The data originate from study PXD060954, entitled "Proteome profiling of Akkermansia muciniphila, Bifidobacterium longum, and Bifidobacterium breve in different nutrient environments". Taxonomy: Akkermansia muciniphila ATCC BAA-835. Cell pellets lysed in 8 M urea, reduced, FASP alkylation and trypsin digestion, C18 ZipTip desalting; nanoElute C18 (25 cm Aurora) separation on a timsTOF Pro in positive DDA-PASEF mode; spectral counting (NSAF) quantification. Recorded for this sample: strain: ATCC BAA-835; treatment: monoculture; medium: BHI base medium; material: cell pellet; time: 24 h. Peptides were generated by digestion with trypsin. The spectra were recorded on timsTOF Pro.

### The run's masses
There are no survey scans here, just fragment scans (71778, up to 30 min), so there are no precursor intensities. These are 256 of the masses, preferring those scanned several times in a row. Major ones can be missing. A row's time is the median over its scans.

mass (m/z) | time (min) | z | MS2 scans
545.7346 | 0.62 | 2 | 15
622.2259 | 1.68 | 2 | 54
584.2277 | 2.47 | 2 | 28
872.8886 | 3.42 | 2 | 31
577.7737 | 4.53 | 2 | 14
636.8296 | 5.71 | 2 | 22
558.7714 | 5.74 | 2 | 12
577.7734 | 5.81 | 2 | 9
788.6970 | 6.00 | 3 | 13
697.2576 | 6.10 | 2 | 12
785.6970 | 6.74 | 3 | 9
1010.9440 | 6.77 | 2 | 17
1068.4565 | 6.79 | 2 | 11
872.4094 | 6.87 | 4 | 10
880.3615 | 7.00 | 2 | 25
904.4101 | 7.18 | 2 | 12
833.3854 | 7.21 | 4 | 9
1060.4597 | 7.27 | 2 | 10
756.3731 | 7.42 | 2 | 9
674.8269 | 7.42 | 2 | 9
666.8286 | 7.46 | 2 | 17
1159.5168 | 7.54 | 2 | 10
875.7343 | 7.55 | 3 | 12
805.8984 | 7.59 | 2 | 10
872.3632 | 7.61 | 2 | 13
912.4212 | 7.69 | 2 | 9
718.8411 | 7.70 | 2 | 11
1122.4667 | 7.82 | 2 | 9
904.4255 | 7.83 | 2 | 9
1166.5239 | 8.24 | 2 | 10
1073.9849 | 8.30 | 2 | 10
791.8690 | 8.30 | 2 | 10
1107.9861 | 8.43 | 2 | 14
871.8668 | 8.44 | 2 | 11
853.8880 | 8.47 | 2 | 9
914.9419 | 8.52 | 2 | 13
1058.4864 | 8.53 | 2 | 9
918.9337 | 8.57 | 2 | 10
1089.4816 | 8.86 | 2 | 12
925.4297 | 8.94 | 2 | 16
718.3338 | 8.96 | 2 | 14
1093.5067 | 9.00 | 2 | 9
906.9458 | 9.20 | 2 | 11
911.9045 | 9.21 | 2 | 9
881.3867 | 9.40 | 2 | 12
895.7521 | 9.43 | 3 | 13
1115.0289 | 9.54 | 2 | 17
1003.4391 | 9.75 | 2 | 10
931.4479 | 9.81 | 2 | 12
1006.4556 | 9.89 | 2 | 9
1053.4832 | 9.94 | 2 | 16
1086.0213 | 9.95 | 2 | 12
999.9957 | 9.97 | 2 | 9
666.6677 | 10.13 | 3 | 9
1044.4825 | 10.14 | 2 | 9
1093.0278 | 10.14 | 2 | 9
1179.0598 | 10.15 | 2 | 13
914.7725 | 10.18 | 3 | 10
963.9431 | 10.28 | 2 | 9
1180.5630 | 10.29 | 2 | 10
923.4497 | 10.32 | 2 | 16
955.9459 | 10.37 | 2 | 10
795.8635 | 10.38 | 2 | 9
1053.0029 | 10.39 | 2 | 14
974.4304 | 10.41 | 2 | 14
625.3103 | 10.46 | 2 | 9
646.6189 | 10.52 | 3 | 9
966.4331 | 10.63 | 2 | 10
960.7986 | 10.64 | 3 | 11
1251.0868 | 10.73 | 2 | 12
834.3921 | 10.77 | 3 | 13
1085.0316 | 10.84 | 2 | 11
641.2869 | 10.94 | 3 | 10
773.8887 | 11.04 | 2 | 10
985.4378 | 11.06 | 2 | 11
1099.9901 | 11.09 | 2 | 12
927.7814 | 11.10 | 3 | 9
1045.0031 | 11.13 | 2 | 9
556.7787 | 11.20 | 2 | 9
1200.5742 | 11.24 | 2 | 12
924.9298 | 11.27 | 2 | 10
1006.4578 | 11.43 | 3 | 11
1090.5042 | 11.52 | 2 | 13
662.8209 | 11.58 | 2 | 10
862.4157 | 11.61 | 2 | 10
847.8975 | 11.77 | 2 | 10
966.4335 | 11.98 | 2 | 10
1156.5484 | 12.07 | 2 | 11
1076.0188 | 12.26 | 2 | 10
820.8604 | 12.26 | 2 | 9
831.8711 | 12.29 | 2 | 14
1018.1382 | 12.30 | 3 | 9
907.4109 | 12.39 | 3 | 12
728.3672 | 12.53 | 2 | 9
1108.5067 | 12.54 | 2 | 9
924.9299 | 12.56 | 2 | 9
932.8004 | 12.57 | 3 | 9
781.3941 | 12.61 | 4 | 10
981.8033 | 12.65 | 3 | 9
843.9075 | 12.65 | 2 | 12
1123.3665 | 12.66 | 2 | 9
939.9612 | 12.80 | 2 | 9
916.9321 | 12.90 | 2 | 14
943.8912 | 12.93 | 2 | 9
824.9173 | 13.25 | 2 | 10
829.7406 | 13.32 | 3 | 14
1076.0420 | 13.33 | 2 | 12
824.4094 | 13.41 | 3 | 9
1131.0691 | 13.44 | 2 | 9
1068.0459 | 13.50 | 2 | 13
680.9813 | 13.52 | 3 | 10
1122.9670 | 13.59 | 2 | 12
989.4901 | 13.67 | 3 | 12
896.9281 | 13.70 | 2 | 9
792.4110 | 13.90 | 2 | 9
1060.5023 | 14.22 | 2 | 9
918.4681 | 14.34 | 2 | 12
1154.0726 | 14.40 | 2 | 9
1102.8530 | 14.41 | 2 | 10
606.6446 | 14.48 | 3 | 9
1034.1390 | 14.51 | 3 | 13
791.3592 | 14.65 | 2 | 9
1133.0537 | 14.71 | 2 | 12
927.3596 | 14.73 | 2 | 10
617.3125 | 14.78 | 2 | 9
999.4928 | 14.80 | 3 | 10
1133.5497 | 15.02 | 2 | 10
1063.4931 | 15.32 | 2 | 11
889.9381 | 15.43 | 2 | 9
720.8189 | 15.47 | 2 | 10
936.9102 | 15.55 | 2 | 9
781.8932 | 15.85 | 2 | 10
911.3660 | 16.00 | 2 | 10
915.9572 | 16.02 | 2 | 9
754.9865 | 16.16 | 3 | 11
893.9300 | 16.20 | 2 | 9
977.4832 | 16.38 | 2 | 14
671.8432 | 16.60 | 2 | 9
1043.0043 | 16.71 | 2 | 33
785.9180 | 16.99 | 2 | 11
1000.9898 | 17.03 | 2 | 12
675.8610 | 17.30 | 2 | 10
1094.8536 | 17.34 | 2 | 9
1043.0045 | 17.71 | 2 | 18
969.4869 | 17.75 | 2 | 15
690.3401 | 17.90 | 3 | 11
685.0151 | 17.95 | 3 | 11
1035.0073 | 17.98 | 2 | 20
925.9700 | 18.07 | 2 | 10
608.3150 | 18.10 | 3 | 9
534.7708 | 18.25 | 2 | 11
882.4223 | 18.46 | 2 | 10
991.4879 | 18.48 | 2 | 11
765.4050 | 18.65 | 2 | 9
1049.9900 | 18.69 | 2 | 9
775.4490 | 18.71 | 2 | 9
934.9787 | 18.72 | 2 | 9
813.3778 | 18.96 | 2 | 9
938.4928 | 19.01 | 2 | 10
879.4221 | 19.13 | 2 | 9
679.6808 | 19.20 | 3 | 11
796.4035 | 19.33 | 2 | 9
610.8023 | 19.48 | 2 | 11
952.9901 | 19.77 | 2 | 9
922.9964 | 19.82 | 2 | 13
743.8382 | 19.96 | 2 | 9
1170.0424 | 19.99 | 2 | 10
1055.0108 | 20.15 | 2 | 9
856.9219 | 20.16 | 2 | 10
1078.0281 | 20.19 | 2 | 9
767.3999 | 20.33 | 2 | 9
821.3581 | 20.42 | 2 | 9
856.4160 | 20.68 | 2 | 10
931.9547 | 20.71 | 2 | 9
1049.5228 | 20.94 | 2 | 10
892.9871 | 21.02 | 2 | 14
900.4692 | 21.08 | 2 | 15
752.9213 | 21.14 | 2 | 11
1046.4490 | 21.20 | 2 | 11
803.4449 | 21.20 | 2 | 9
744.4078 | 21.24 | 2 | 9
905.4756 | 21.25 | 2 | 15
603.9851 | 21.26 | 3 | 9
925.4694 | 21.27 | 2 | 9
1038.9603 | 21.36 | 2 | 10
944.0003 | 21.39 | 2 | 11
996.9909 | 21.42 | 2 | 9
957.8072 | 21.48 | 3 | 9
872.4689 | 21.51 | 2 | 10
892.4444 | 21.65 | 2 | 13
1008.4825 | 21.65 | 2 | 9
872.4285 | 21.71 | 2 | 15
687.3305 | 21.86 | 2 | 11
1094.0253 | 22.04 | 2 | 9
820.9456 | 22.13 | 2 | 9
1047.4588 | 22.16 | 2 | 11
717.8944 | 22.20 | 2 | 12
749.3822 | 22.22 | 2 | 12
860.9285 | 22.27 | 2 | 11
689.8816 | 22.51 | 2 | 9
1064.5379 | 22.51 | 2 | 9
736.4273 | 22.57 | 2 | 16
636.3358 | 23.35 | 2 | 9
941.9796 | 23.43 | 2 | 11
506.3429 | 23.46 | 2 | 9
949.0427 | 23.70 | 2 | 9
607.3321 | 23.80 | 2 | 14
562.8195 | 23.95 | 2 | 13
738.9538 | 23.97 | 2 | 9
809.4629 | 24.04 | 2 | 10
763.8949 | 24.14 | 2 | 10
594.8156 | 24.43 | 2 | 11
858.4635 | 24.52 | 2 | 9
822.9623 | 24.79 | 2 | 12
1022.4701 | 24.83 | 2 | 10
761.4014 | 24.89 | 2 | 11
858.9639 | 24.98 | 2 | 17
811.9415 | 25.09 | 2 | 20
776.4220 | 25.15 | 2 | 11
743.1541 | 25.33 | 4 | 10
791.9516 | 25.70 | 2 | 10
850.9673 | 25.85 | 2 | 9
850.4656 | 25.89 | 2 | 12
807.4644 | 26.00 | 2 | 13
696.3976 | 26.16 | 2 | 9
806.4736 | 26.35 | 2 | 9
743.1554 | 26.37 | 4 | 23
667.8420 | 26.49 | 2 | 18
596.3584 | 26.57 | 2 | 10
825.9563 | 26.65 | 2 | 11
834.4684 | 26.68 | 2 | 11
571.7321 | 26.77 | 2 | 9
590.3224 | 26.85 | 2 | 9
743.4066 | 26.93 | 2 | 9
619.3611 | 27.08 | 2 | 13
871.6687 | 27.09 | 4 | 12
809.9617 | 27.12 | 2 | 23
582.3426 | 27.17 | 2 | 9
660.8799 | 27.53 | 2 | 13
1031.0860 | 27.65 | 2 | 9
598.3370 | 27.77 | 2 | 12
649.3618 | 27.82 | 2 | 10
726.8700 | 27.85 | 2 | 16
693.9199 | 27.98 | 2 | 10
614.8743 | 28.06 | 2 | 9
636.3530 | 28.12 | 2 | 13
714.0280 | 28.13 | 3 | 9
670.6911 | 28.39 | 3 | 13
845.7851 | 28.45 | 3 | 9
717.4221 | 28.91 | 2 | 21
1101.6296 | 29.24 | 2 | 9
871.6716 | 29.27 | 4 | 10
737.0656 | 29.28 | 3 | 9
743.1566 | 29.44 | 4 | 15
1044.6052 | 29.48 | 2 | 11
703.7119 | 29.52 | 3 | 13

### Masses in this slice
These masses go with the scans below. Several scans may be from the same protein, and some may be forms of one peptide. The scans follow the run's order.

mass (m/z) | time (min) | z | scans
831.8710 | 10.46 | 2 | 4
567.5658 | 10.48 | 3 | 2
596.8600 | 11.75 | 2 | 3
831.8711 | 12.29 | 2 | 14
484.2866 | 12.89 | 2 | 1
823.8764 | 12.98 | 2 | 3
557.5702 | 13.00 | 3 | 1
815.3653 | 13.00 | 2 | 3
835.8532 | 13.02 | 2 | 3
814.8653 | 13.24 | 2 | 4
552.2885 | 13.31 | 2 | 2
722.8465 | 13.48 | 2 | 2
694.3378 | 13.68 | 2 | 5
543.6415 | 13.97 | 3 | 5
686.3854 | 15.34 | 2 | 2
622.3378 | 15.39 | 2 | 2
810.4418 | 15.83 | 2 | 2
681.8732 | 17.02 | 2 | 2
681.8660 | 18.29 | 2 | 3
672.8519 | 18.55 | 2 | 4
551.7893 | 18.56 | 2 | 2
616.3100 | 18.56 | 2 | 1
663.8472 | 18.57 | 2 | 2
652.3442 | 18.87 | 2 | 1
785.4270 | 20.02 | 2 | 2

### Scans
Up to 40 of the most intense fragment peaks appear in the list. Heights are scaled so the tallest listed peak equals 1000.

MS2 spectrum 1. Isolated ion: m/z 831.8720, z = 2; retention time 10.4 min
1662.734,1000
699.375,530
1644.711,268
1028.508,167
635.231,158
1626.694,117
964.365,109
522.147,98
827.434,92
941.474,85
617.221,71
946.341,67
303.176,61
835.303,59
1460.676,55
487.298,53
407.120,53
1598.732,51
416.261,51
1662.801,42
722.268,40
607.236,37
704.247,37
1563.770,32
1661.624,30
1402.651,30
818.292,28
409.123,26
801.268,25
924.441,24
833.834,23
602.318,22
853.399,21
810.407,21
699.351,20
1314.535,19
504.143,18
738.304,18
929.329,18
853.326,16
Interpreted peaks: 303.176 [y2] | 407.120 [b4] | 416.261 [y3] | 487.298 [y4] | 504.143 [b5-18] | 522.147 [b5] | 602.318 [y5] | 607.236 [a6] | 617.221 [b6-18] | 635.231 [b6] | 699.375 [y6] | 704.247 [b7-18] | 722.268 [b7] | 810.407 [y7-17] | 818.292 [b8-18] | 827.434 [y7] | 924.441 [y8-17] | 941.474 [y8] | 964.365 [b9] | 1028.508 [y9] | 1460.676 [y13] | 1662.734 [precursor]
Candidates, best first: {"DSGM[+15.9949]DLSNQPDAIQR": 0.99}
Protein: Chaperone protein DnaK (dnaK, B2UKV6)

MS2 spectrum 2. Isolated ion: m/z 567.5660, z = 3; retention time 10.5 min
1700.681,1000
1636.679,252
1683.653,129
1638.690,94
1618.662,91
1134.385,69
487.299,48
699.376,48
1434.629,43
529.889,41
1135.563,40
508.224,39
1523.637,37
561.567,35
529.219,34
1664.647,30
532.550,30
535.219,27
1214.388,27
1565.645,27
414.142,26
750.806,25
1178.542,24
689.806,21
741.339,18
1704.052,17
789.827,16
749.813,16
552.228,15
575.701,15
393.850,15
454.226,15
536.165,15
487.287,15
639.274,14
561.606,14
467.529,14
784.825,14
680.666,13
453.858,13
Interpreted peaks: none
Candidates, best first: no reliable match

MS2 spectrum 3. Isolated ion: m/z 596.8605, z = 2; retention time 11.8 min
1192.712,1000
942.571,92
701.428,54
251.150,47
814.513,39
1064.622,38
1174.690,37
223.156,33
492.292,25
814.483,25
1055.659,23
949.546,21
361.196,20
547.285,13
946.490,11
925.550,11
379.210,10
Interpreted peaks: 223.156 [a2] | 251.150 [b2] | 361.196 [b3-18] | 379.210 [b3] | 492.292 [b4] | 701.428 [y6] | 814.513 [y7] | 925.550 [y8-17] | 942.571 [y8] | 949.546 [b8] | 1055.659 [y9] | 1192.712 [precursor]
Candidates, best first: {"HIQLTLSRPK": 0.99}
Protein: Chaperone protein DnaK (dnaK, B2UKV6)

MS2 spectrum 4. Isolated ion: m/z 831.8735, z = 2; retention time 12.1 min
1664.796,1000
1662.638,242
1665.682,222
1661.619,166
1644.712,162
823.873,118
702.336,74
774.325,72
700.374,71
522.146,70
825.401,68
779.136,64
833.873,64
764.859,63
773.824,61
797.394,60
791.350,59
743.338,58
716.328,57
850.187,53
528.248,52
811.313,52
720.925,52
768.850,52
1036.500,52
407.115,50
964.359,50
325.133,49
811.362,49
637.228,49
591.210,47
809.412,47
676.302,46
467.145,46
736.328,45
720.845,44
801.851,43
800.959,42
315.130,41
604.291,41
Same precursor as scan 1, but 2 min later. Shared peaks include scan 1's b4, b5 and b9.
Interpreted peaks: 407.115 [b4] | 522.146 [b5] | 702.336 [y12^2+] | 809.412 [y7-18] | 964.359 [b9]
Candidates, best first: {"DSGM[+15.9949]DLSNQPDAIQR": 0.90}
Protein: Chaperone protein DnaK (dnaK, B2UKV6)

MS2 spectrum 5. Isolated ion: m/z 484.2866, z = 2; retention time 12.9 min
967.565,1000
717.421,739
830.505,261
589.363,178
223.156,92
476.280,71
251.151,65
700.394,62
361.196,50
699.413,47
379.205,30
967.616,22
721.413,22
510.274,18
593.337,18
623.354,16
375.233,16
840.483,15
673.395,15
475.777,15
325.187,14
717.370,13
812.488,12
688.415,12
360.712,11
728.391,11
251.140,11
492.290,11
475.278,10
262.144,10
Against scan 3, this peptide measures about 225.15 Da lighter. Recurring here: scan 3's b2, b3 and b4. Shifted by that mass: scan 3's y6 to 476.280 (y4 here), y7 to 589.363 (y5 here), y8 to 717.421 (y6 here), y9 to 830.505 (y7 here).
Interpreted peaks: 223.156 [a2] | 251.151 [b2] | 361.196 [b3-18] | 375.233 [y3] | 379.205 [b3] | 475.278 [precursor-18^2+] | 475.777 [precursor-17^2+] | 476.280 [y4] | 492.290 [b4] | 589.363 [y5] | 593.337 [b5] | 688.415 [b6-18] | 699.413 [y6-18] | 700.394 [y6-17] | 717.421 [y6] | 812.488 [y7-18] | 830.505 [y7] | 967.565 [precursor]
Candidates, best first: {"HIQLTLSR": 0.99}
Protein: Chaperone protein DnaK (dnaK, B2UKV6)

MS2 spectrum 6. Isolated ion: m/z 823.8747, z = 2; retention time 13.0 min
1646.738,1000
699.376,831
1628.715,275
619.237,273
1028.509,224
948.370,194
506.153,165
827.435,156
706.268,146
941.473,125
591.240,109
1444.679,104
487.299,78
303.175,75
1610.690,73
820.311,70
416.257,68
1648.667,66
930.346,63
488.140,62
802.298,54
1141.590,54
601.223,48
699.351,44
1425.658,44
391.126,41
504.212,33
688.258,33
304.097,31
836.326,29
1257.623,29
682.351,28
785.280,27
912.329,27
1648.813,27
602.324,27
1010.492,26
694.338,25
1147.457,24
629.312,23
Compared with scan 1, the neutral mass is about 15.99 Da lighter. Recurring here: that scan's y2, y3, y4, y5, y6, y7, y8 and y9. Moved by the same mass: that scan's b4 to 391.126, b5 to 506.153, b6 to 619.237, b7 to 706.268, b9 to 948.370.
Interpreted peaks: 303.175 [y2] | 304.097 [int GMD] | 391.126 [b4] | 416.257 [y3] | 487.299 [y4] | 488.140 [b5-18] | 506.153 [b5] | 591.240 [a6] | 601.223 [b6-18] | 602.324 [y5] | 619.237 [b6] | 682.351 [y6-17] | 688.258 [b7-18] | 694.338 [y12^2+] | 699.376 [y6] | 706.268 [b7] | 802.298 [b8-18] | 820.311 [b8] | 827.435 [y7] | 941.473 [y8] | 948.370 [b9] | 1010.492 [y9-18] | 1028.509 [y9] | 1141.590 [y10] | 1444.679 [y13] | 1646.738 [precursor]
Candidates, best first: {"DSGMDLSNQPDAIQR": 0.99}
Protein: Chaperone protein DnaK (dnaK, B2UKV6)

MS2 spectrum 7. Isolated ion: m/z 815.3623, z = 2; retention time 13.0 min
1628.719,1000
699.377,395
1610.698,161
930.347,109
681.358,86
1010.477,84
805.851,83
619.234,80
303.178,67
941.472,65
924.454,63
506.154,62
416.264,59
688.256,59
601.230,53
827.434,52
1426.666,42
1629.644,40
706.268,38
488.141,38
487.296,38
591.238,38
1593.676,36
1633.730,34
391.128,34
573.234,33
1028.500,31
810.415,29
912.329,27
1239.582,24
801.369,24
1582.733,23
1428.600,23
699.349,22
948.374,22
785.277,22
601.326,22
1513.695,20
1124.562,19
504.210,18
Relative to scan 6, this peptide measures about 17.02 Da lighter. Recurring here: scan 6's b5, b6, b7, y2, y3, y4, y6 and y7. Shifted by that mass: scan 6's y8 to 924.454, y10 to 1124.562.
Interpreted peaks: 303.178 [y2] | 391.128 [b4] | 416.264 [y3] | 487.296 [y4] | 488.141 [b5-18] | 506.154 [b5] | 591.238 [a6] | 601.230 [b6-18] | 619.234 [b6] | 681.358 [y6-18] | 688.256 [b7-18] | 699.377 [y6] | 706.268 [b7] | 785.277 [b8-18] | 810.415 [y7-17] | 827.434 [y7] | 924.454 [y8] | 1124.562 [y10] | 1239.582 [y11]
Candidates, best first: {"DSGMDLSN[-17.0265]QPDAIQR": 0.75}
Protein: Chaperone protein DnaK (dnaK, B2UKV6), if the peptide is right

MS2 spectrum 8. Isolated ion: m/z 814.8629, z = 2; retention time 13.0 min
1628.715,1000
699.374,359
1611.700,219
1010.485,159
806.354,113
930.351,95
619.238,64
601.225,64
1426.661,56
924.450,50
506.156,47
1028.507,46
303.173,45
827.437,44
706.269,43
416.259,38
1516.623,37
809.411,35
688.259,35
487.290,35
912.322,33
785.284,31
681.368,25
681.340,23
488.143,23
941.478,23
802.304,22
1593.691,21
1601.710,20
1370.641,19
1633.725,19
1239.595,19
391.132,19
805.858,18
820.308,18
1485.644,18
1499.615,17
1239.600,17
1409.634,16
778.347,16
Compared with scan 6, this peptide measures about 18.02 Da lighter. Recurring here: that scan's b5, b6, y2, y3, y4, y6, y7 and y8. Shifted by that mass: that scan's b7 to 688.259, b8 to 802.304, b9 to 930.351, y9 to 1010.485, y13 to 1426.661.
Interpreted peaks: 303.173 [y2] | 391.132 [b4] | 416.259 [y3] | 487.290 [y4] | 488.143 [b5-18] | 506.156 [b5] | 601.225 [b6-18] | 619.238 [b6] | 681.368 [y6-18] | 688.259 [b7] | 699.374 [y6] | 785.284 [b8-17] | 802.304 [b8] | 805.858 [precursor-18^2+] | 806.354 [precursor-17^2+] | 809.411 [y7-18] | 827.437 [y7] | 924.450 [y8-17] | 930.351 [b9] | 941.478 [y8] | 1010.485 [y9] | 1409.634 [y13-17] | 1426.661 [y13]
Candidates, best first: {"DSGMDLS[-18.0106]NQPDAIQR": 0.90}
Protein: Chaperone protein DnaK (dnaK, B2UKV6)

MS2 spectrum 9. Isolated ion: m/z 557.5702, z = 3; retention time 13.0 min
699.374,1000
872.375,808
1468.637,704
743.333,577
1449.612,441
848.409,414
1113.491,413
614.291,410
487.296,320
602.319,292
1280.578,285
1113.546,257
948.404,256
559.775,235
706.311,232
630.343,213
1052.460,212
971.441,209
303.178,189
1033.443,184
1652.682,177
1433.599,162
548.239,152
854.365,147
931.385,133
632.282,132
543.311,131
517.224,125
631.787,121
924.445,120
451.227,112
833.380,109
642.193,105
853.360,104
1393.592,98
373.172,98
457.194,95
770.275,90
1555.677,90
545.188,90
Interpreted peaks: none
Candidates, best first: unidentified

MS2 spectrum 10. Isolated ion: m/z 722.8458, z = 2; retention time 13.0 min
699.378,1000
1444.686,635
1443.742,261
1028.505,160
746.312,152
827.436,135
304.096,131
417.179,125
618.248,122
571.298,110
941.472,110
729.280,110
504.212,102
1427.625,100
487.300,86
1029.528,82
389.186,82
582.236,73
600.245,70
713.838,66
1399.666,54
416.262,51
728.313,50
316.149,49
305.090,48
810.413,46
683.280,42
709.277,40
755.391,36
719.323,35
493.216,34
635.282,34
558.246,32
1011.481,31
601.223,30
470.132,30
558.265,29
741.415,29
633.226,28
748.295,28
Compared with scan 6, the neutral mass is about 202.06 Da lighter. The peaks in common include scan 6's y3, y4, y6, y7, y8 and y9. Moved by the same mass: scan 6's b5 to 304.096 (b3 here), b6 to 417.179 (b4 here), b7 to 504.212 (b5 here), b8 to 618.248 (b6 here), b9 to 746.312 (b7 here).
Interpreted peaks: 304.096 [b3] | 316.149 [int DLS] | 389.186 [a4] | 416.262 [y3] | 417.179 [b4] | 487.300 [y4] | 504.212 [b5] | 571.298 [y10^2+] | 600.245 [b6-18] | 601.223 [b6-17] | 618.248 [b6] | 699.378 [y6] | 713.838 [precursor-18^2+] | 728.313 [b7-18] | 729.280 [b7-17] | 746.312 [b7] | 810.413 [y7-17] | 827.436 [y7] | 941.472 [y8] | 1011.481 [y9-17] | 1028.505 [y9] | 1444.686 [precursor]
Candidates, best first: {"GMDLSNQPDAIQR": 0.99}
Protein: Chaperone protein DnaK (dnaK, B2UKV6)

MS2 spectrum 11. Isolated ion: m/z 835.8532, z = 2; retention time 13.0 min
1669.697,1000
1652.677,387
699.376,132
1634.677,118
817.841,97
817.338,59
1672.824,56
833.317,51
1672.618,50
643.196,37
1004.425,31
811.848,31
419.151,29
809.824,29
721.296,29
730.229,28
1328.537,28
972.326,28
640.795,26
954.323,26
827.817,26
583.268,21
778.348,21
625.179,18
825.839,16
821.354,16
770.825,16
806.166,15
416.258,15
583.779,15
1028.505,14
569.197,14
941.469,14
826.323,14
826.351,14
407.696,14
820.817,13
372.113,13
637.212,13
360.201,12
Interpreted peaks: none
Candidates, best first: no peptide assigned

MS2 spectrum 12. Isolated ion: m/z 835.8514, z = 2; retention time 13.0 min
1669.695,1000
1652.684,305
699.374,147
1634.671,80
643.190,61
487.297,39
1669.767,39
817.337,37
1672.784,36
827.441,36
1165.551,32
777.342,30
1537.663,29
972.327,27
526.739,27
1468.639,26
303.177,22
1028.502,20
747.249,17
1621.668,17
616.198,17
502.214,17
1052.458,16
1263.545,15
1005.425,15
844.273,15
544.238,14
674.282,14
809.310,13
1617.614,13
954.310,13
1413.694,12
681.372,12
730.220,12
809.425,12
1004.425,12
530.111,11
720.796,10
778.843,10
Against scan 6, this peptide measures about 23.95 Da heavier. Recurring here: that scan's y2, y4, y6, y7 and y9. Moved by the same mass: that scan's b5 to 530.111, b6 to 643.190, b7 to 730.220, b8 to 844.273, b9 to 972.327.
Interpreted peaks: 303.177 [y2] | 487.297 [y4] | 530.111 [b5] | 643.190 [b6] | 681.372 [y6-18] | 699.374 [y6] | 730.220 [b7] | 809.425 [y7-18] | 827.441 [y7] | 844.273 [b8] | 954.310 [b9-18] | 972.327 [b9] | 1028.502 [y9] | 1263.545 [y11-17] | 1468.639 [y13] | 1537.663 [y14-18]
Candidates, best first: {"DSGMDLSNQPDAIQR with an aluminium ion in place of three protons (+23.958 Da); the site is not settled": 0.90}
Protein: Chaperone protein DnaK (dnaK, B2UKV6)

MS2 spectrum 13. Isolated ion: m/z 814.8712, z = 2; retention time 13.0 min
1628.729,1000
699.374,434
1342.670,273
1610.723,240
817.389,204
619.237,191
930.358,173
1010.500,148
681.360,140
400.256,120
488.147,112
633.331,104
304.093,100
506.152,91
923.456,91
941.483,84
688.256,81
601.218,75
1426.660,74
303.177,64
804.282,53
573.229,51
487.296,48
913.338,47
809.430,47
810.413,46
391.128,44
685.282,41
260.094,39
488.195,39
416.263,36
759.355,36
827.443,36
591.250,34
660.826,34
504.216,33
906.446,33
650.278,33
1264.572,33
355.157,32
The same precursor as scan 8 and at about the same time. The peaks in common include that scan's y2, y3, y4, y6, y7, y8, y9 and y13.
Interpreted peaks: 303.177 [y2] | 304.093 [int GMD] | 391.128 [b4] | 416.263 [y3] | 487.296 [y4] | 488.147 [b5-18] | 506.152 [b5] | 601.218 [b6-18] | 619.237 [b6] | 681.360 [y6-18] | 688.256 [b7] | 699.374 [y6] | 809.430 [y7-18] | 810.413 [y7-17] | 827.443 [y7] | 913.338 [b9-17] | 923.456 [y8-18] | 930.358 [b9] | 941.483 [y8] | 1010.500 [y9] | 1426.660 [y13] | 1628.729 [precursor]
Candidates, best first: {"DSGMDLS[-18.0106]NQPDAIQR": 0.85}
Protein: Chaperone protein DnaK (dnaK, B2UKV6)

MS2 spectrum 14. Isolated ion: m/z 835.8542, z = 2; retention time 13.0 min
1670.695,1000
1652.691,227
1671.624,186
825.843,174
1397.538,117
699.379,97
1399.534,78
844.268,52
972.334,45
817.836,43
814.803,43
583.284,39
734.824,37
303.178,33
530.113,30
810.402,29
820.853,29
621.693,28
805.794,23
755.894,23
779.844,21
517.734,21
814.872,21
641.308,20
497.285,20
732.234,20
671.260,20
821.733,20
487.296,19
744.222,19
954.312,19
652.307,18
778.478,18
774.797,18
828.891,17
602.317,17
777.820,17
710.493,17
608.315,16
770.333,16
Interpreted peaks: 303.178 [y2] | 487.296 [y4] | 530.113 [b5] | 602.317 [y5] | 699.379 [y6] | 810.402 [y7-17] | 844.268 [b8] | 954.312 [b9-18] | 972.334 [b9] | 1670.695 [precursor]
Candidates, best first: {"DSGMDLSNQPDAIQR and an aluminium ion in place of three protons (+23.958 Da), position not fixed by the fragments": 0.40}
Protein: Chaperone protein DnaK (dnaK, B2UKV6), if the peptide is right

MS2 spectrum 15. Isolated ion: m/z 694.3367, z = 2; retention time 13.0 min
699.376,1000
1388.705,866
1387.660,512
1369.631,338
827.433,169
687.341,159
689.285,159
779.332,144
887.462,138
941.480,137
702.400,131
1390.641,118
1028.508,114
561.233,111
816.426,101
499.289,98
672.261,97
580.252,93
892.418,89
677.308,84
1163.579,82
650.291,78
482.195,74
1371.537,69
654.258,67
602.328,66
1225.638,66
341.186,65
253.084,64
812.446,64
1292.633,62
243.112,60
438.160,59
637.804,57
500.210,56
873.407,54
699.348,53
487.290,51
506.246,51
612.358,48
Against scan 10, the neutral mass is about 57.02 Da lighter. Recurring here: scan 10's y4, y6, y7, y8 and y9. Moved by the same mass: that scan's b6 to 561.233 (b5 here), b7 to 689.285 (b6 here).
Interpreted peaks: 341.186 [y6-18^2+] | 487.290 [y4] | 506.246 [y9-17^2+] | 561.233 [b5] | 602.328 [y5] | 672.261 [b6-17] | 689.285 [b6] | 699.376 [y6] | 827.433 [y7] | 941.480 [y8] | 1028.508 [y9] | 1387.660 [precursor]
Candidates, best first: {"MDLSNQPDAIQR": 0.99}
Protein: Chaperone protein DnaK (dnaK, B2UKV6)

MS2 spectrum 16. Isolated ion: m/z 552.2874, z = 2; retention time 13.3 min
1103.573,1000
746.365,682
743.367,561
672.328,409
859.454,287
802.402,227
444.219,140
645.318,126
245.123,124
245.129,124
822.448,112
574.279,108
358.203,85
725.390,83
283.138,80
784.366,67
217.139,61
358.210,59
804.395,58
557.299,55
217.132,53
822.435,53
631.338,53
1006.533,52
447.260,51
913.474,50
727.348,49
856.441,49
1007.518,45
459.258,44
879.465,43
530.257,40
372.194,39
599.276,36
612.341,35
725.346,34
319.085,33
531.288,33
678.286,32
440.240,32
Interpreted peaks: 217.132 [a2] | 245.129 [b2] | 358.210 [b3] | 459.258 [b4] | 574.279 [y6] | 645.318 [b6] | 746.365 [y8] | 859.454 [y9] | 1006.533 [y10] | 1103.573 [precursor]
Candidates, best first: {"PFITADASGPK": 0.99}
Protein: Chaperone protein DnaK (dnaK, B2UKV6)

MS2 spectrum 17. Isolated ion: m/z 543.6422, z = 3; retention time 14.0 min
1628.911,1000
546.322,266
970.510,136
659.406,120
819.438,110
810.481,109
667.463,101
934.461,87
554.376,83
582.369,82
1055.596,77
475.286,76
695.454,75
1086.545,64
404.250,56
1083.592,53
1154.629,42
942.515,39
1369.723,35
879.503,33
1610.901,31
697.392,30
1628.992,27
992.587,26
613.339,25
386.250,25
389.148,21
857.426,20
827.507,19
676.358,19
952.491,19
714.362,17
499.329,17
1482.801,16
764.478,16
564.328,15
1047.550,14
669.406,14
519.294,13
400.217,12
Interpreted peaks: 386.250 [b3] | 389.148 [int LDC[+57.0215]] | 404.250 [y4] | 475.286 [y5] | 546.322 [y6] | 554.376 [a5] | 582.369 [b5] | 613.339 [b11^2+] | 659.406 [y7] | 667.463 [a6] | 676.358 [b13-18^2+] | 695.454 [b6] | 810.481 [b7] | 819.438 [y8] | 934.461 [y9] | 942.515 [a8] | 952.491 [b8-18] | 970.510 [b8] | 1047.550 [y10] | 1055.596 [a9] | 1083.592 [b9] | 1154.629 [b10] | 1369.723 [b13] | 1482.801 [b14] | 1628.911 [precursor]
Candidates, best first: {"TRKPVLDC[+57.0215]IAASGLK": 0.99}
Protein: Chaperone protein DnaK (dnaK, B2UKV6)

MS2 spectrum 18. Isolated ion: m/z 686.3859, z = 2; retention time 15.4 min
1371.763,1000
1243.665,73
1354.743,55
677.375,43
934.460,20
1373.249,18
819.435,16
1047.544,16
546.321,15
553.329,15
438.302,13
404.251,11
Compared with scan 17, this peptide measures about 257.15 Da lighter. Shared peaks include scan 17's y4, y6, y8, y9 and y10. Shifted by that mass: scan 17's b6 to 438.302 (b4 here), b7 to 553.329 (b5 here).
Interpreted peaks: 404.251 [y4] | 438.302 [b4] | 546.321 [y6] | 553.329 [b5] | 677.375 [precursor-18^2+] | 819.435 [y8] | 934.460 [y9] | 1047.544 [y10] | 1243.665 [y12] | 1371.763 [precursor]
Candidates, best first: {"KPVLDC[+57.0215]IAASGLK": 0.99}
Protein: Chaperone protein DnaK (dnaK, B2UKV6)

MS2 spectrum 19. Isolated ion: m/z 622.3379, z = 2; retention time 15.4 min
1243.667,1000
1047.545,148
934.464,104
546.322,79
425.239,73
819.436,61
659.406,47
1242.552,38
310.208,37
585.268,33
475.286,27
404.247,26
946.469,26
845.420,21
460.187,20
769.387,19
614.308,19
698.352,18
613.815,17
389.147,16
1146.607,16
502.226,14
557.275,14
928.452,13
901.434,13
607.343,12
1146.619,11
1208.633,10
Compared with scan 18, the neutral mass is about 128.10 Da lighter. Shared peaks include that scan's y4, y6, y8, y9 and y10. Shifted by that mass: that scan's b4 to 310.208 (b3 here), b5 to 425.239 (b4 here).
Interpreted peaks: 310.208 [b3] | 389.147 [int LDC[+57.0215]] | 404.247 [y4] | 425.239 [b4] | 460.187 [int DC[+57.0215]IA] | 475.286 [y5] | 546.322 [y6] | 557.275 [a5] | 585.268 [b5] | 659.406 [y7] | 698.352 [b6] | 769.387 [b7] | 819.436 [y8] | 934.464 [y9] | 1047.545 [y10] | 1146.619 [y11] | 1243.667 [precursor]
Candidates, best first: {"PVLDC[+57.0215]IAASGLK": 0.99}
Protein: Chaperone protein DnaK (dnaK, B2UKV6)

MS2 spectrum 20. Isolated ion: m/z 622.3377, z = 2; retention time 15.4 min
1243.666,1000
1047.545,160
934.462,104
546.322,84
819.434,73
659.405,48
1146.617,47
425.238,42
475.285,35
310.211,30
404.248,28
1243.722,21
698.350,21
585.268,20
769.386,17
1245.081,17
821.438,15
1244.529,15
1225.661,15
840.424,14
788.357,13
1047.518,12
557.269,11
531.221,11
Same precursor as scan 19 and at about the same time. Recurring here: that scan's y4, y5, y6, y7, y8, y9, y10 and y11.
Interpreted peaks: 310.211 [b3] | 404.248 [y4] | 425.238 [b4] | 475.285 [y5] | 546.322 [y6] | 557.269 [a5] | 585.268 [b5] | 659.405 [y7] | 698.350 [b6] | 769.386 [b7] | 819.434 [y8] | 840.424 [b8] | 934.462 [y9] | 1047.545 [y10] | 1146.617 [y11] | 1243.666 [precursor]
Candidates, best first: {"PVLDC[+57.0215]IAASGLK": 0.99}
Protein: Chaperone protein DnaK (dnaK, B2UKV6)

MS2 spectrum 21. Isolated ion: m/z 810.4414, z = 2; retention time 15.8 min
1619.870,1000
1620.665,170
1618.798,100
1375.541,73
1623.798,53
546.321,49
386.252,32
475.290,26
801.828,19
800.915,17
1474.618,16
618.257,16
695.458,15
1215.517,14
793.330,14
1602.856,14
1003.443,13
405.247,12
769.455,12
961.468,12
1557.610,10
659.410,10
Interpreted peaks: 386.252 [b3] | 475.290 [y5] | 546.321 [y6] | 659.410 [y7] | 695.458 [b6] | 961.468 [b8]
Candidates, best first: {"TRKPVLDC[+47.9847]IAASGLK": 0.40}
Protein: Chaperone protein DnaK (dnaK, B2UKV6), if the peptide is right

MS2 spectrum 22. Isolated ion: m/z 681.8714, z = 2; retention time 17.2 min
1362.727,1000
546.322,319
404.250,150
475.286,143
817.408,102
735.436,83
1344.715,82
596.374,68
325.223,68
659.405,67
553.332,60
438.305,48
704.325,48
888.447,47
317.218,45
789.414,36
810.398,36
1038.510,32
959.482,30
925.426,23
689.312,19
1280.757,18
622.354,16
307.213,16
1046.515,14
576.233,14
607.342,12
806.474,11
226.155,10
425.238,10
Against scan 18, the neutral mass is about 9.03 Da lighter. Shared peaks include scan 18's b4, b5, y4 and y6. Moved by the same mass: that scan's y8 to 810.398, y9 to 925.426, y10 to 1038.510.
Interpreted peaks: 226.155 [b2] | 307.213 [b3-18] | 317.218 [y3] | 325.223 [b3] | 404.250 [y4] | 425.238 [int PVLD] | 438.305 [b4] | 475.286 [y5] | 546.322 [y6] | 553.332 [b5] | 576.233 [int PVLDC[+47.9847]] | 659.405 [y7] | 689.312 [int PVLDC[+47.9847]I] | 704.325 [b6] | 789.414 [a7] | 810.398 [y8] | 817.408 [b7] | 888.447 [b8] | 925.426 [y9] | 959.482 [b9] | 1038.510 [y10] | 1046.515 [b10] | 1362.727 [precursor]
Candidates, best first: {"KPVLDC[+47.9847]IAASGLK": 0.90}
Protein: Chaperone protein DnaK (dnaK, B2UKV6)

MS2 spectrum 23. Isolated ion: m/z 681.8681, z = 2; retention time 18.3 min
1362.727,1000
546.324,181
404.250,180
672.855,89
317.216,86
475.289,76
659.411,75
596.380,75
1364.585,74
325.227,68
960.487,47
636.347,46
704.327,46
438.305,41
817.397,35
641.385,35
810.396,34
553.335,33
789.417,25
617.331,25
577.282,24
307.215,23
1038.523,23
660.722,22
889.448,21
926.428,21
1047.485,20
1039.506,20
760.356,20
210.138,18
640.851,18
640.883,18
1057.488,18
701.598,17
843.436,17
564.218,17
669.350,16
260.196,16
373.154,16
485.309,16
Same precursor as scan 22. Shared peaks include that scan's b7, y3, y4, y5, y6, y7, y8 and y10.
Interpreted peaks: 260.196 [y2] | 307.215 [b3-18] | 317.216 [y3] | 325.227 [b3] | 404.250 [y4] | 438.305 [b4] | 475.289 [y5] | 546.324 [y6] | 553.335 [b5] | 659.411 [y7] | 672.855 [precursor-18^2+] | 704.327 [b6] | 789.417 [a7] | 810.396 [y8] | 817.397 [b7] | 1038.523 [y10] | 1362.727 [precursor]
Candidates, best first: {"KPVLDC[+47.9847]IAASGLK": 0.90}
Protein: Chaperone protein DnaK (dnaK, B2UKV6)

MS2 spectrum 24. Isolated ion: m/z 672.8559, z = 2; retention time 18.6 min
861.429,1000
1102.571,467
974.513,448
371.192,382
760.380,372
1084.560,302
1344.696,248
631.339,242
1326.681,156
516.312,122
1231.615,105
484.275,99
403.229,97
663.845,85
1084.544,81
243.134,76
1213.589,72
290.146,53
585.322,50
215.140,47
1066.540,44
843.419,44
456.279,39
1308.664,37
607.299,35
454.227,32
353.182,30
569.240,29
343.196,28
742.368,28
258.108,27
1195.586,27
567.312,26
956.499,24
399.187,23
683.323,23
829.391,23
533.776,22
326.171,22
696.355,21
Interpreted peaks: 215.140 [a2] | 243.134 [b2] | 258.108 [int EQ] | 290.146 [y2] | 343.196 [a3] | 353.182 [b3-18] | 371.192 [b3] | 403.229 [y3] | 456.279 [a4] | 484.275 [b4] | 516.312 [y4] | 567.312 [b5-18] | 585.322 [b5] | 631.339 [y5] | 663.845 [precursor-18^2+] | 696.355 [b6-18] | 742.368 [y6-18] | 760.380 [y6] | 829.391 [b7] | 843.419 [y7-18] | 861.429 [y7] | 956.499 [y8-18] | 974.513 [y8] | 1084.560 [y9-18] | 1102.571 [y9] | 1231.615 [y10] | 1344.696 [precursor]
Candidates, best first: {"LEQLTEDLLDR": 0.90}
Protein: Chaperone protein DnaK (dnaK, B2UKV6)

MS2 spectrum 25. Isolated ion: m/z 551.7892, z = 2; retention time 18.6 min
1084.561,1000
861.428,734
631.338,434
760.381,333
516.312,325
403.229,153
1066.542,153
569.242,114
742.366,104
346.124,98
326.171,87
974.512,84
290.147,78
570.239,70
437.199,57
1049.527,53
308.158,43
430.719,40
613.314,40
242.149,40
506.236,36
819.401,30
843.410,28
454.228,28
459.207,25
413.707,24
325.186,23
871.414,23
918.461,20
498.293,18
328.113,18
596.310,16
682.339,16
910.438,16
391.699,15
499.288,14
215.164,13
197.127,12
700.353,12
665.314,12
Relative to scan 24, the neutral mass is about 242.13 Da lighter. Recurring here: scan 24's y2, y3, y4, y5, y6, y7 and y8. Moved by the same mass: that scan's b4 to 242.149 (b2 here).
Interpreted peaks: 242.149 [b2] | 290.147 [y2] | 325.186 [b3-18] | 326.171 [b3-17] | 328.113 [int TED-18] | 346.124 [int TED] | 403.229 [y3] | 454.228 [b4-18] | 459.207 [int LTED] | 499.288 [y4-17] | 516.312 [y4] | 570.239 [b5-17] | 631.338 [y5] | 682.339 [b6-18] | 700.353 [b6] | 742.366 [y6-18] | 760.381 [y6] | 843.410 [y7-18] | 861.428 [y7] | 974.512 [y8]
Candidates, best first: {"QLTEDLLDR": 0.99}
Protein: Chaperone protein DnaK (dnaK, B2UKV6)

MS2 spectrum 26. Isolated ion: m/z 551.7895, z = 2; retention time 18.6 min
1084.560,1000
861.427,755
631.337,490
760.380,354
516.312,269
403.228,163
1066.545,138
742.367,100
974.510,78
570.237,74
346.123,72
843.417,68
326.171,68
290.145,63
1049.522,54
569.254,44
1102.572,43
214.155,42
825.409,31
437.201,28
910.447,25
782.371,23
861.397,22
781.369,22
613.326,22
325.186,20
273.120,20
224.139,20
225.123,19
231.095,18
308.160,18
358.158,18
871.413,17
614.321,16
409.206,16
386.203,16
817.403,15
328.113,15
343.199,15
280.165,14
The same precursor as scan 25 and at about the same time. Recurring here: scan 25's y2, y3, y4, y5, y6, y7 and y8.
Interpreted peaks: 214.155 [a2] | 224.139 [b2-18] | 225.123 [b2-17] | 231.095 [int TE] | 273.120 [y2-17] | 290.145 [y2] | 325.186 [b3-18] | 326.171 [b3-17] | 328.113 [int TED-18] | 343.199 [b3] | 346.123 [int TED] | 358.158 [int EDL] | 386.203 [y3-17] | 403.228 [y3] | 516.312 [y4] | 569.254 [b5-18] | 570.237 [b5-17] | 613.326 [y5-18] | 631.337 [y5] | 742.367 [y6-18] | 760.380 [y6] | 843.417 [y7-18] | 861.427 [y7] | 910.447 [b8-18] | 974.510 [y8] | 1102.572 [precursor]
Candidates, best first: {"QLTEDLLDR": 0.99}
Protein: Chaperone protein DnaK (dnaK, B2UKV6)

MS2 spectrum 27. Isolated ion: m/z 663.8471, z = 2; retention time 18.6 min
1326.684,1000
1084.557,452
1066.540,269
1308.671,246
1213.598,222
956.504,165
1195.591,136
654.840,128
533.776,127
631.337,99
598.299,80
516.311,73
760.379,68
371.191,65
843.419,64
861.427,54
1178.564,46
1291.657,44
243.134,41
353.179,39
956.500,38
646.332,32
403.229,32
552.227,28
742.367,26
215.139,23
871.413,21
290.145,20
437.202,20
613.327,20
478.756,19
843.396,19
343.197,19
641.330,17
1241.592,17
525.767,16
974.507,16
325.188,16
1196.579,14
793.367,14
Relative to scan 24, this peptide measures about 18.02 Da lighter. Recurring here: that scan's b2, b3, y2, y3, y4, y5 and y6. Moved by the same mass: scan 24's y7 to 843.419, y8 to 956.504, y9 to 1084.557, y10 to 1213.598.
Interpreted peaks: 215.139 [a2] | 243.134 [b2] | 290.145 [y2] | 325.188 [int QLT[-18.0106]] | 343.197 [a3] | 353.179 [b3-18] | 371.191 [b3] | 403.229 [y3] | 478.756 [y8^2+] | 516.311 [y4] | 533.776 [y9-18^2+] | 598.299 [y10-18^2+] | 613.327 [y5-18] | 631.337 [y5] | 654.840 [precursor-18^2+] | 742.367 [y6-18] | 760.379 [y6] | 793.367 [b7-18] | 843.419 [y7] | 956.504 [y8] | 1066.540 [y9-18] | 1084.557 [y9] | 1195.591 [y10-18] | 1196.579 [y10-17] | 1213.598 [y10] | 1326.684 [precursor]
Candidates, best first: {"LEQLT[-18.0106]EDLLDR": 0.75}
Protein: Chaperone protein DnaK (dnaK, B2UKV6), if the peptide is right

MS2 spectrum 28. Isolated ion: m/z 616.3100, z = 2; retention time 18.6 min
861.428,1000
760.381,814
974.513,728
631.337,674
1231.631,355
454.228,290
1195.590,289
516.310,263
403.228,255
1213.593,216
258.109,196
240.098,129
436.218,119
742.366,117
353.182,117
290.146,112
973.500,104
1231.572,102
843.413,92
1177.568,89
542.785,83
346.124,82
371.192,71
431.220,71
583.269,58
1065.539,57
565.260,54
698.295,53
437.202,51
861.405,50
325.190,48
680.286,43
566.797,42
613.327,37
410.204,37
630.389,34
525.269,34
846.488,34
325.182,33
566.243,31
Relative to scan 24, the neutral mass is about 113.09 Da lighter. Recurring here: that scan's y2, y3, y4, y5, y6, y7 and y8. Shifted by that mass: scan 24's b4 to 371.192 (b3 here).
Interpreted peaks: 240.098 [b2-18] | 258.109 [b2] | 290.146 [y2] | 346.124 [int TED] | 353.182 [b3-18] | 371.192 [b3] | 403.228 [y3] | 431.220 [y7^2+] | 454.228 [b4-18] | 516.310 [y4] | 542.785 [y9-18^2+] | 583.269 [b5-18] | 613.327 [y5-18] | 631.337 [y5] | 698.295 [b6-18] | 742.366 [y6-18] | 760.381 [y6] | 843.413 [y7-18] | 861.428 [y7] | 974.513 [y8]
Candidates, best first: {"EQLTEDLLDR": 0.99}
Protein: Chaperone protein DnaK (dnaK, B2UKV6)

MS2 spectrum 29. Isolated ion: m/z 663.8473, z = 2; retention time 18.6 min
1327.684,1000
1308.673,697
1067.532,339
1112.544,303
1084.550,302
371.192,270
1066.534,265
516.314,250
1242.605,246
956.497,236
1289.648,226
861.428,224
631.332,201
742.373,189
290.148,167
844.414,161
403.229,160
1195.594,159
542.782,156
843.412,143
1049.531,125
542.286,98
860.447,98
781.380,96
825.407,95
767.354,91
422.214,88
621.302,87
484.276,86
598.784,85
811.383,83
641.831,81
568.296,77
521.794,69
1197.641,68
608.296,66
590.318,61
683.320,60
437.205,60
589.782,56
Relative to scan 24, this peptide measures about 18.02 Da lighter. Shared peaks include that scan's b3, b4, y2, y3, y4 and y5. Shifted by that mass: that scan's b7 to 811.383, y6 to 742.373, y7 to 843.412, y8 to 956.497, y9 to 1084.550.
Interpreted peaks: 290.148 [y2] | 371.192 [b3] | 403.229 [y3] | 422.214 [y7^2+] | 484.276 [b4] | 516.314 [y4] | 542.782 [y9^2+] | 568.296 [b5-17] | 598.784 [y10-17^2+] | 631.332 [y5] | 742.373 [y6] | 811.383 [b7] | 825.407 [y7-18] | 843.412 [y7] | 956.497 [y8] | 1066.534 [y9-18] | 1067.532 [y9-17] | 1084.550 [y9] | 1195.594 [y10-18]
Candidates, best first: {"LEQLTE[-18.0106]DLLDR": 0.75, "LEQLT[-18.0106]EDLLDR": 0.05, "LEQLTED[-18.0106]LLDR": 0.05}
Same sequence; the site is what is uncertain.
Protein: Chaperone protein DnaK (dnaK, B2UKV6)

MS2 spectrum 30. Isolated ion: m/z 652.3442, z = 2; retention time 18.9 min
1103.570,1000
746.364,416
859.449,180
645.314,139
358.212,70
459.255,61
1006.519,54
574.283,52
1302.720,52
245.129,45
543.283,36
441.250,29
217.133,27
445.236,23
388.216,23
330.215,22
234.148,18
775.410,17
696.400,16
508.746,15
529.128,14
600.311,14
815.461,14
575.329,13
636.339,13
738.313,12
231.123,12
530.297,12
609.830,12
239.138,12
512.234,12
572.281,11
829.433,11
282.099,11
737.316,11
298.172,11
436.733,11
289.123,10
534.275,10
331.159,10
Relative to scan 16, this peptide measures about 200.11 Da heavier. The peaks in common include scan 16's y6, y8, y9 and y10. Shifted by that mass: scan 16's b2 to 445.236 (b4 here).
Interpreted peaks: 217.133 [int PF-28] | 245.129 [int PF] | 298.172 [b3] | 358.212 [int LPF] | 388.216 [y4] | 441.250 [y5-18] | 445.236 [b4] | 459.255 [y5] | 530.297 [int PFITA] | 543.283 [y11-18^2+] | 574.283 [y6] | 600.311 [y12-17^2+] | 645.314 [y7] | 746.364 [y8] | 859.449 [y9] | 1006.519 [y10] | 1103.570 [y11]
Candidates, best first: {"SLPFITADASGPK": 0.99}
Protein: Chaperone protein DnaK (dnaK, B2UKV6)

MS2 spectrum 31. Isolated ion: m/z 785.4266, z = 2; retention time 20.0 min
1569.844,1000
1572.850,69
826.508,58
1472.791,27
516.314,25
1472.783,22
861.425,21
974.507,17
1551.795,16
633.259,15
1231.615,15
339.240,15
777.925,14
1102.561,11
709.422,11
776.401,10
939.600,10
Compared with scan 24, the neutral mass is about 225.14 Da heavier. The peaks in common include scan 24's y4, y7, y8, y9 and y10. Shifted by that mass: that scan's b4 to 709.422 (b6 here).
Interpreted peaks: 339.240 [b3] | 516.314 [y4] | 709.422 [b6] | 861.425 [y7] | 974.507 [y8] | 1102.561 [y9] | 1231.615 [y10] | 1472.791 [y12] | 1569.844 [precursor]
Candidates, best first: {"PKLEQLTEDLLDR": 0.90}
Protein: Chaperone protein DnaK (dnaK, B2UKV6)

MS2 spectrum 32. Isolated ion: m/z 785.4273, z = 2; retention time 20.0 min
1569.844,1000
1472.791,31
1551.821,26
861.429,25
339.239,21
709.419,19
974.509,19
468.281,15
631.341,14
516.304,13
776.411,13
The same precursor as scan 31 and at about the same time. Shared peaks include scan 31's b3, b6, y4, y7, y8 and y12.
Interpreted peaks: 339.239 [b3] | 468.281 [b4] | 516.304 [y4] | 631.341 [y5] | 709.419 [b6] | 776.411 [precursor-18^2+] | 861.429 [y7] | 974.509 [y8] | 1472.791 [y12] | 1569.844 [precursor]
Candidates, best first: {"PKLEQLTEDLLDR": 0.90}
Protein: Chaperone protein DnaK (dnaK, B2UKV6)

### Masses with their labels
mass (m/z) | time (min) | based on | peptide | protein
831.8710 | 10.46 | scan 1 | DSGM[+15.9949]DLSNQPDAIQR | dnaK
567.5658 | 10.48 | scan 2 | unknown | -
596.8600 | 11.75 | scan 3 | HIQLTLSRPK | dnaK
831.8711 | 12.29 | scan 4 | DSGM[+15.9949]DLSNQPDAIQR | dnaK
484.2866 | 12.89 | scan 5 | HIQLTLSR | dnaK
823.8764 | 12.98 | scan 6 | DSGMDLSNQPDAIQR | dnaK
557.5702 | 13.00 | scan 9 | unknown | -
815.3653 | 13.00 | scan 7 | DSGMDLSN[-17.0265]QPDAIQR (uncertain) | dnaK, if the peptide is right
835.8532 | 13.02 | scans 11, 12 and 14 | DSGMDLSNQPDAIQR with an aluminium ion in place of three protons (+23.958 Da); the site is not settled | dnaK
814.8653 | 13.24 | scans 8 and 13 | DSGMDLS[-18.0106]NQPDAIQR | dnaK
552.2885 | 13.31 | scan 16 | PFITADASGPK | dnaK
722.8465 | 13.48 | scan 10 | GMDLSNQPDAIQR | dnaK
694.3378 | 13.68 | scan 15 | MDLSNQPDAIQR | dnaK
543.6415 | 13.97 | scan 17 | TRKPVLDC[+57.0215]IAASGLK | dnaK
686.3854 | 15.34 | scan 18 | KPVLDC[+57.0215]IAASGLK | dnaK
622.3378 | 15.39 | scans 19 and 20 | PVLDC[+57.0215]IAASGLK | dnaK
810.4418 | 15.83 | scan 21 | TRKPVLDC[+47.9847]IAASGLK (only a guess) | dnaK, if the peptide is right
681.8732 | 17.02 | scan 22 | KPVLDC[+47.9847]IAASGLK | dnaK
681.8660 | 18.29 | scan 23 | KPVLDC[+47.9847]IAASGLK | dnaK
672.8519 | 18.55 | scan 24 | LEQLTEDLLDR | dnaK
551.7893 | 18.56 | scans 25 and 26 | QLTEDLLDR | dnaK
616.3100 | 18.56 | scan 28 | EQLTEDLLDR | dnaK
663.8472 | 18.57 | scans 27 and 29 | LEQLTE[-18.0106]DLLDR (site uncertain) | dnaK
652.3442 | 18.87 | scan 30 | SLPFITADASGPK | dnaK
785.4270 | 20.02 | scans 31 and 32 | PKLEQLTEDLLDR | dnaK

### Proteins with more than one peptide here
- Scans 1, 3, 4, 5, 6, 8, 10, 12, 13, 15, 16, 17, 18, 19, 20, 22, 23, 24, 25, 26, 28, 29, 30, 31 and 32: 14 peptides of Chaperone protein DnaK (dnaK, B2UKV6). These scans cover residues 244-258 and 279-327 of its 642 residues. Scans 7, 14, 21 and 27 may belong here too.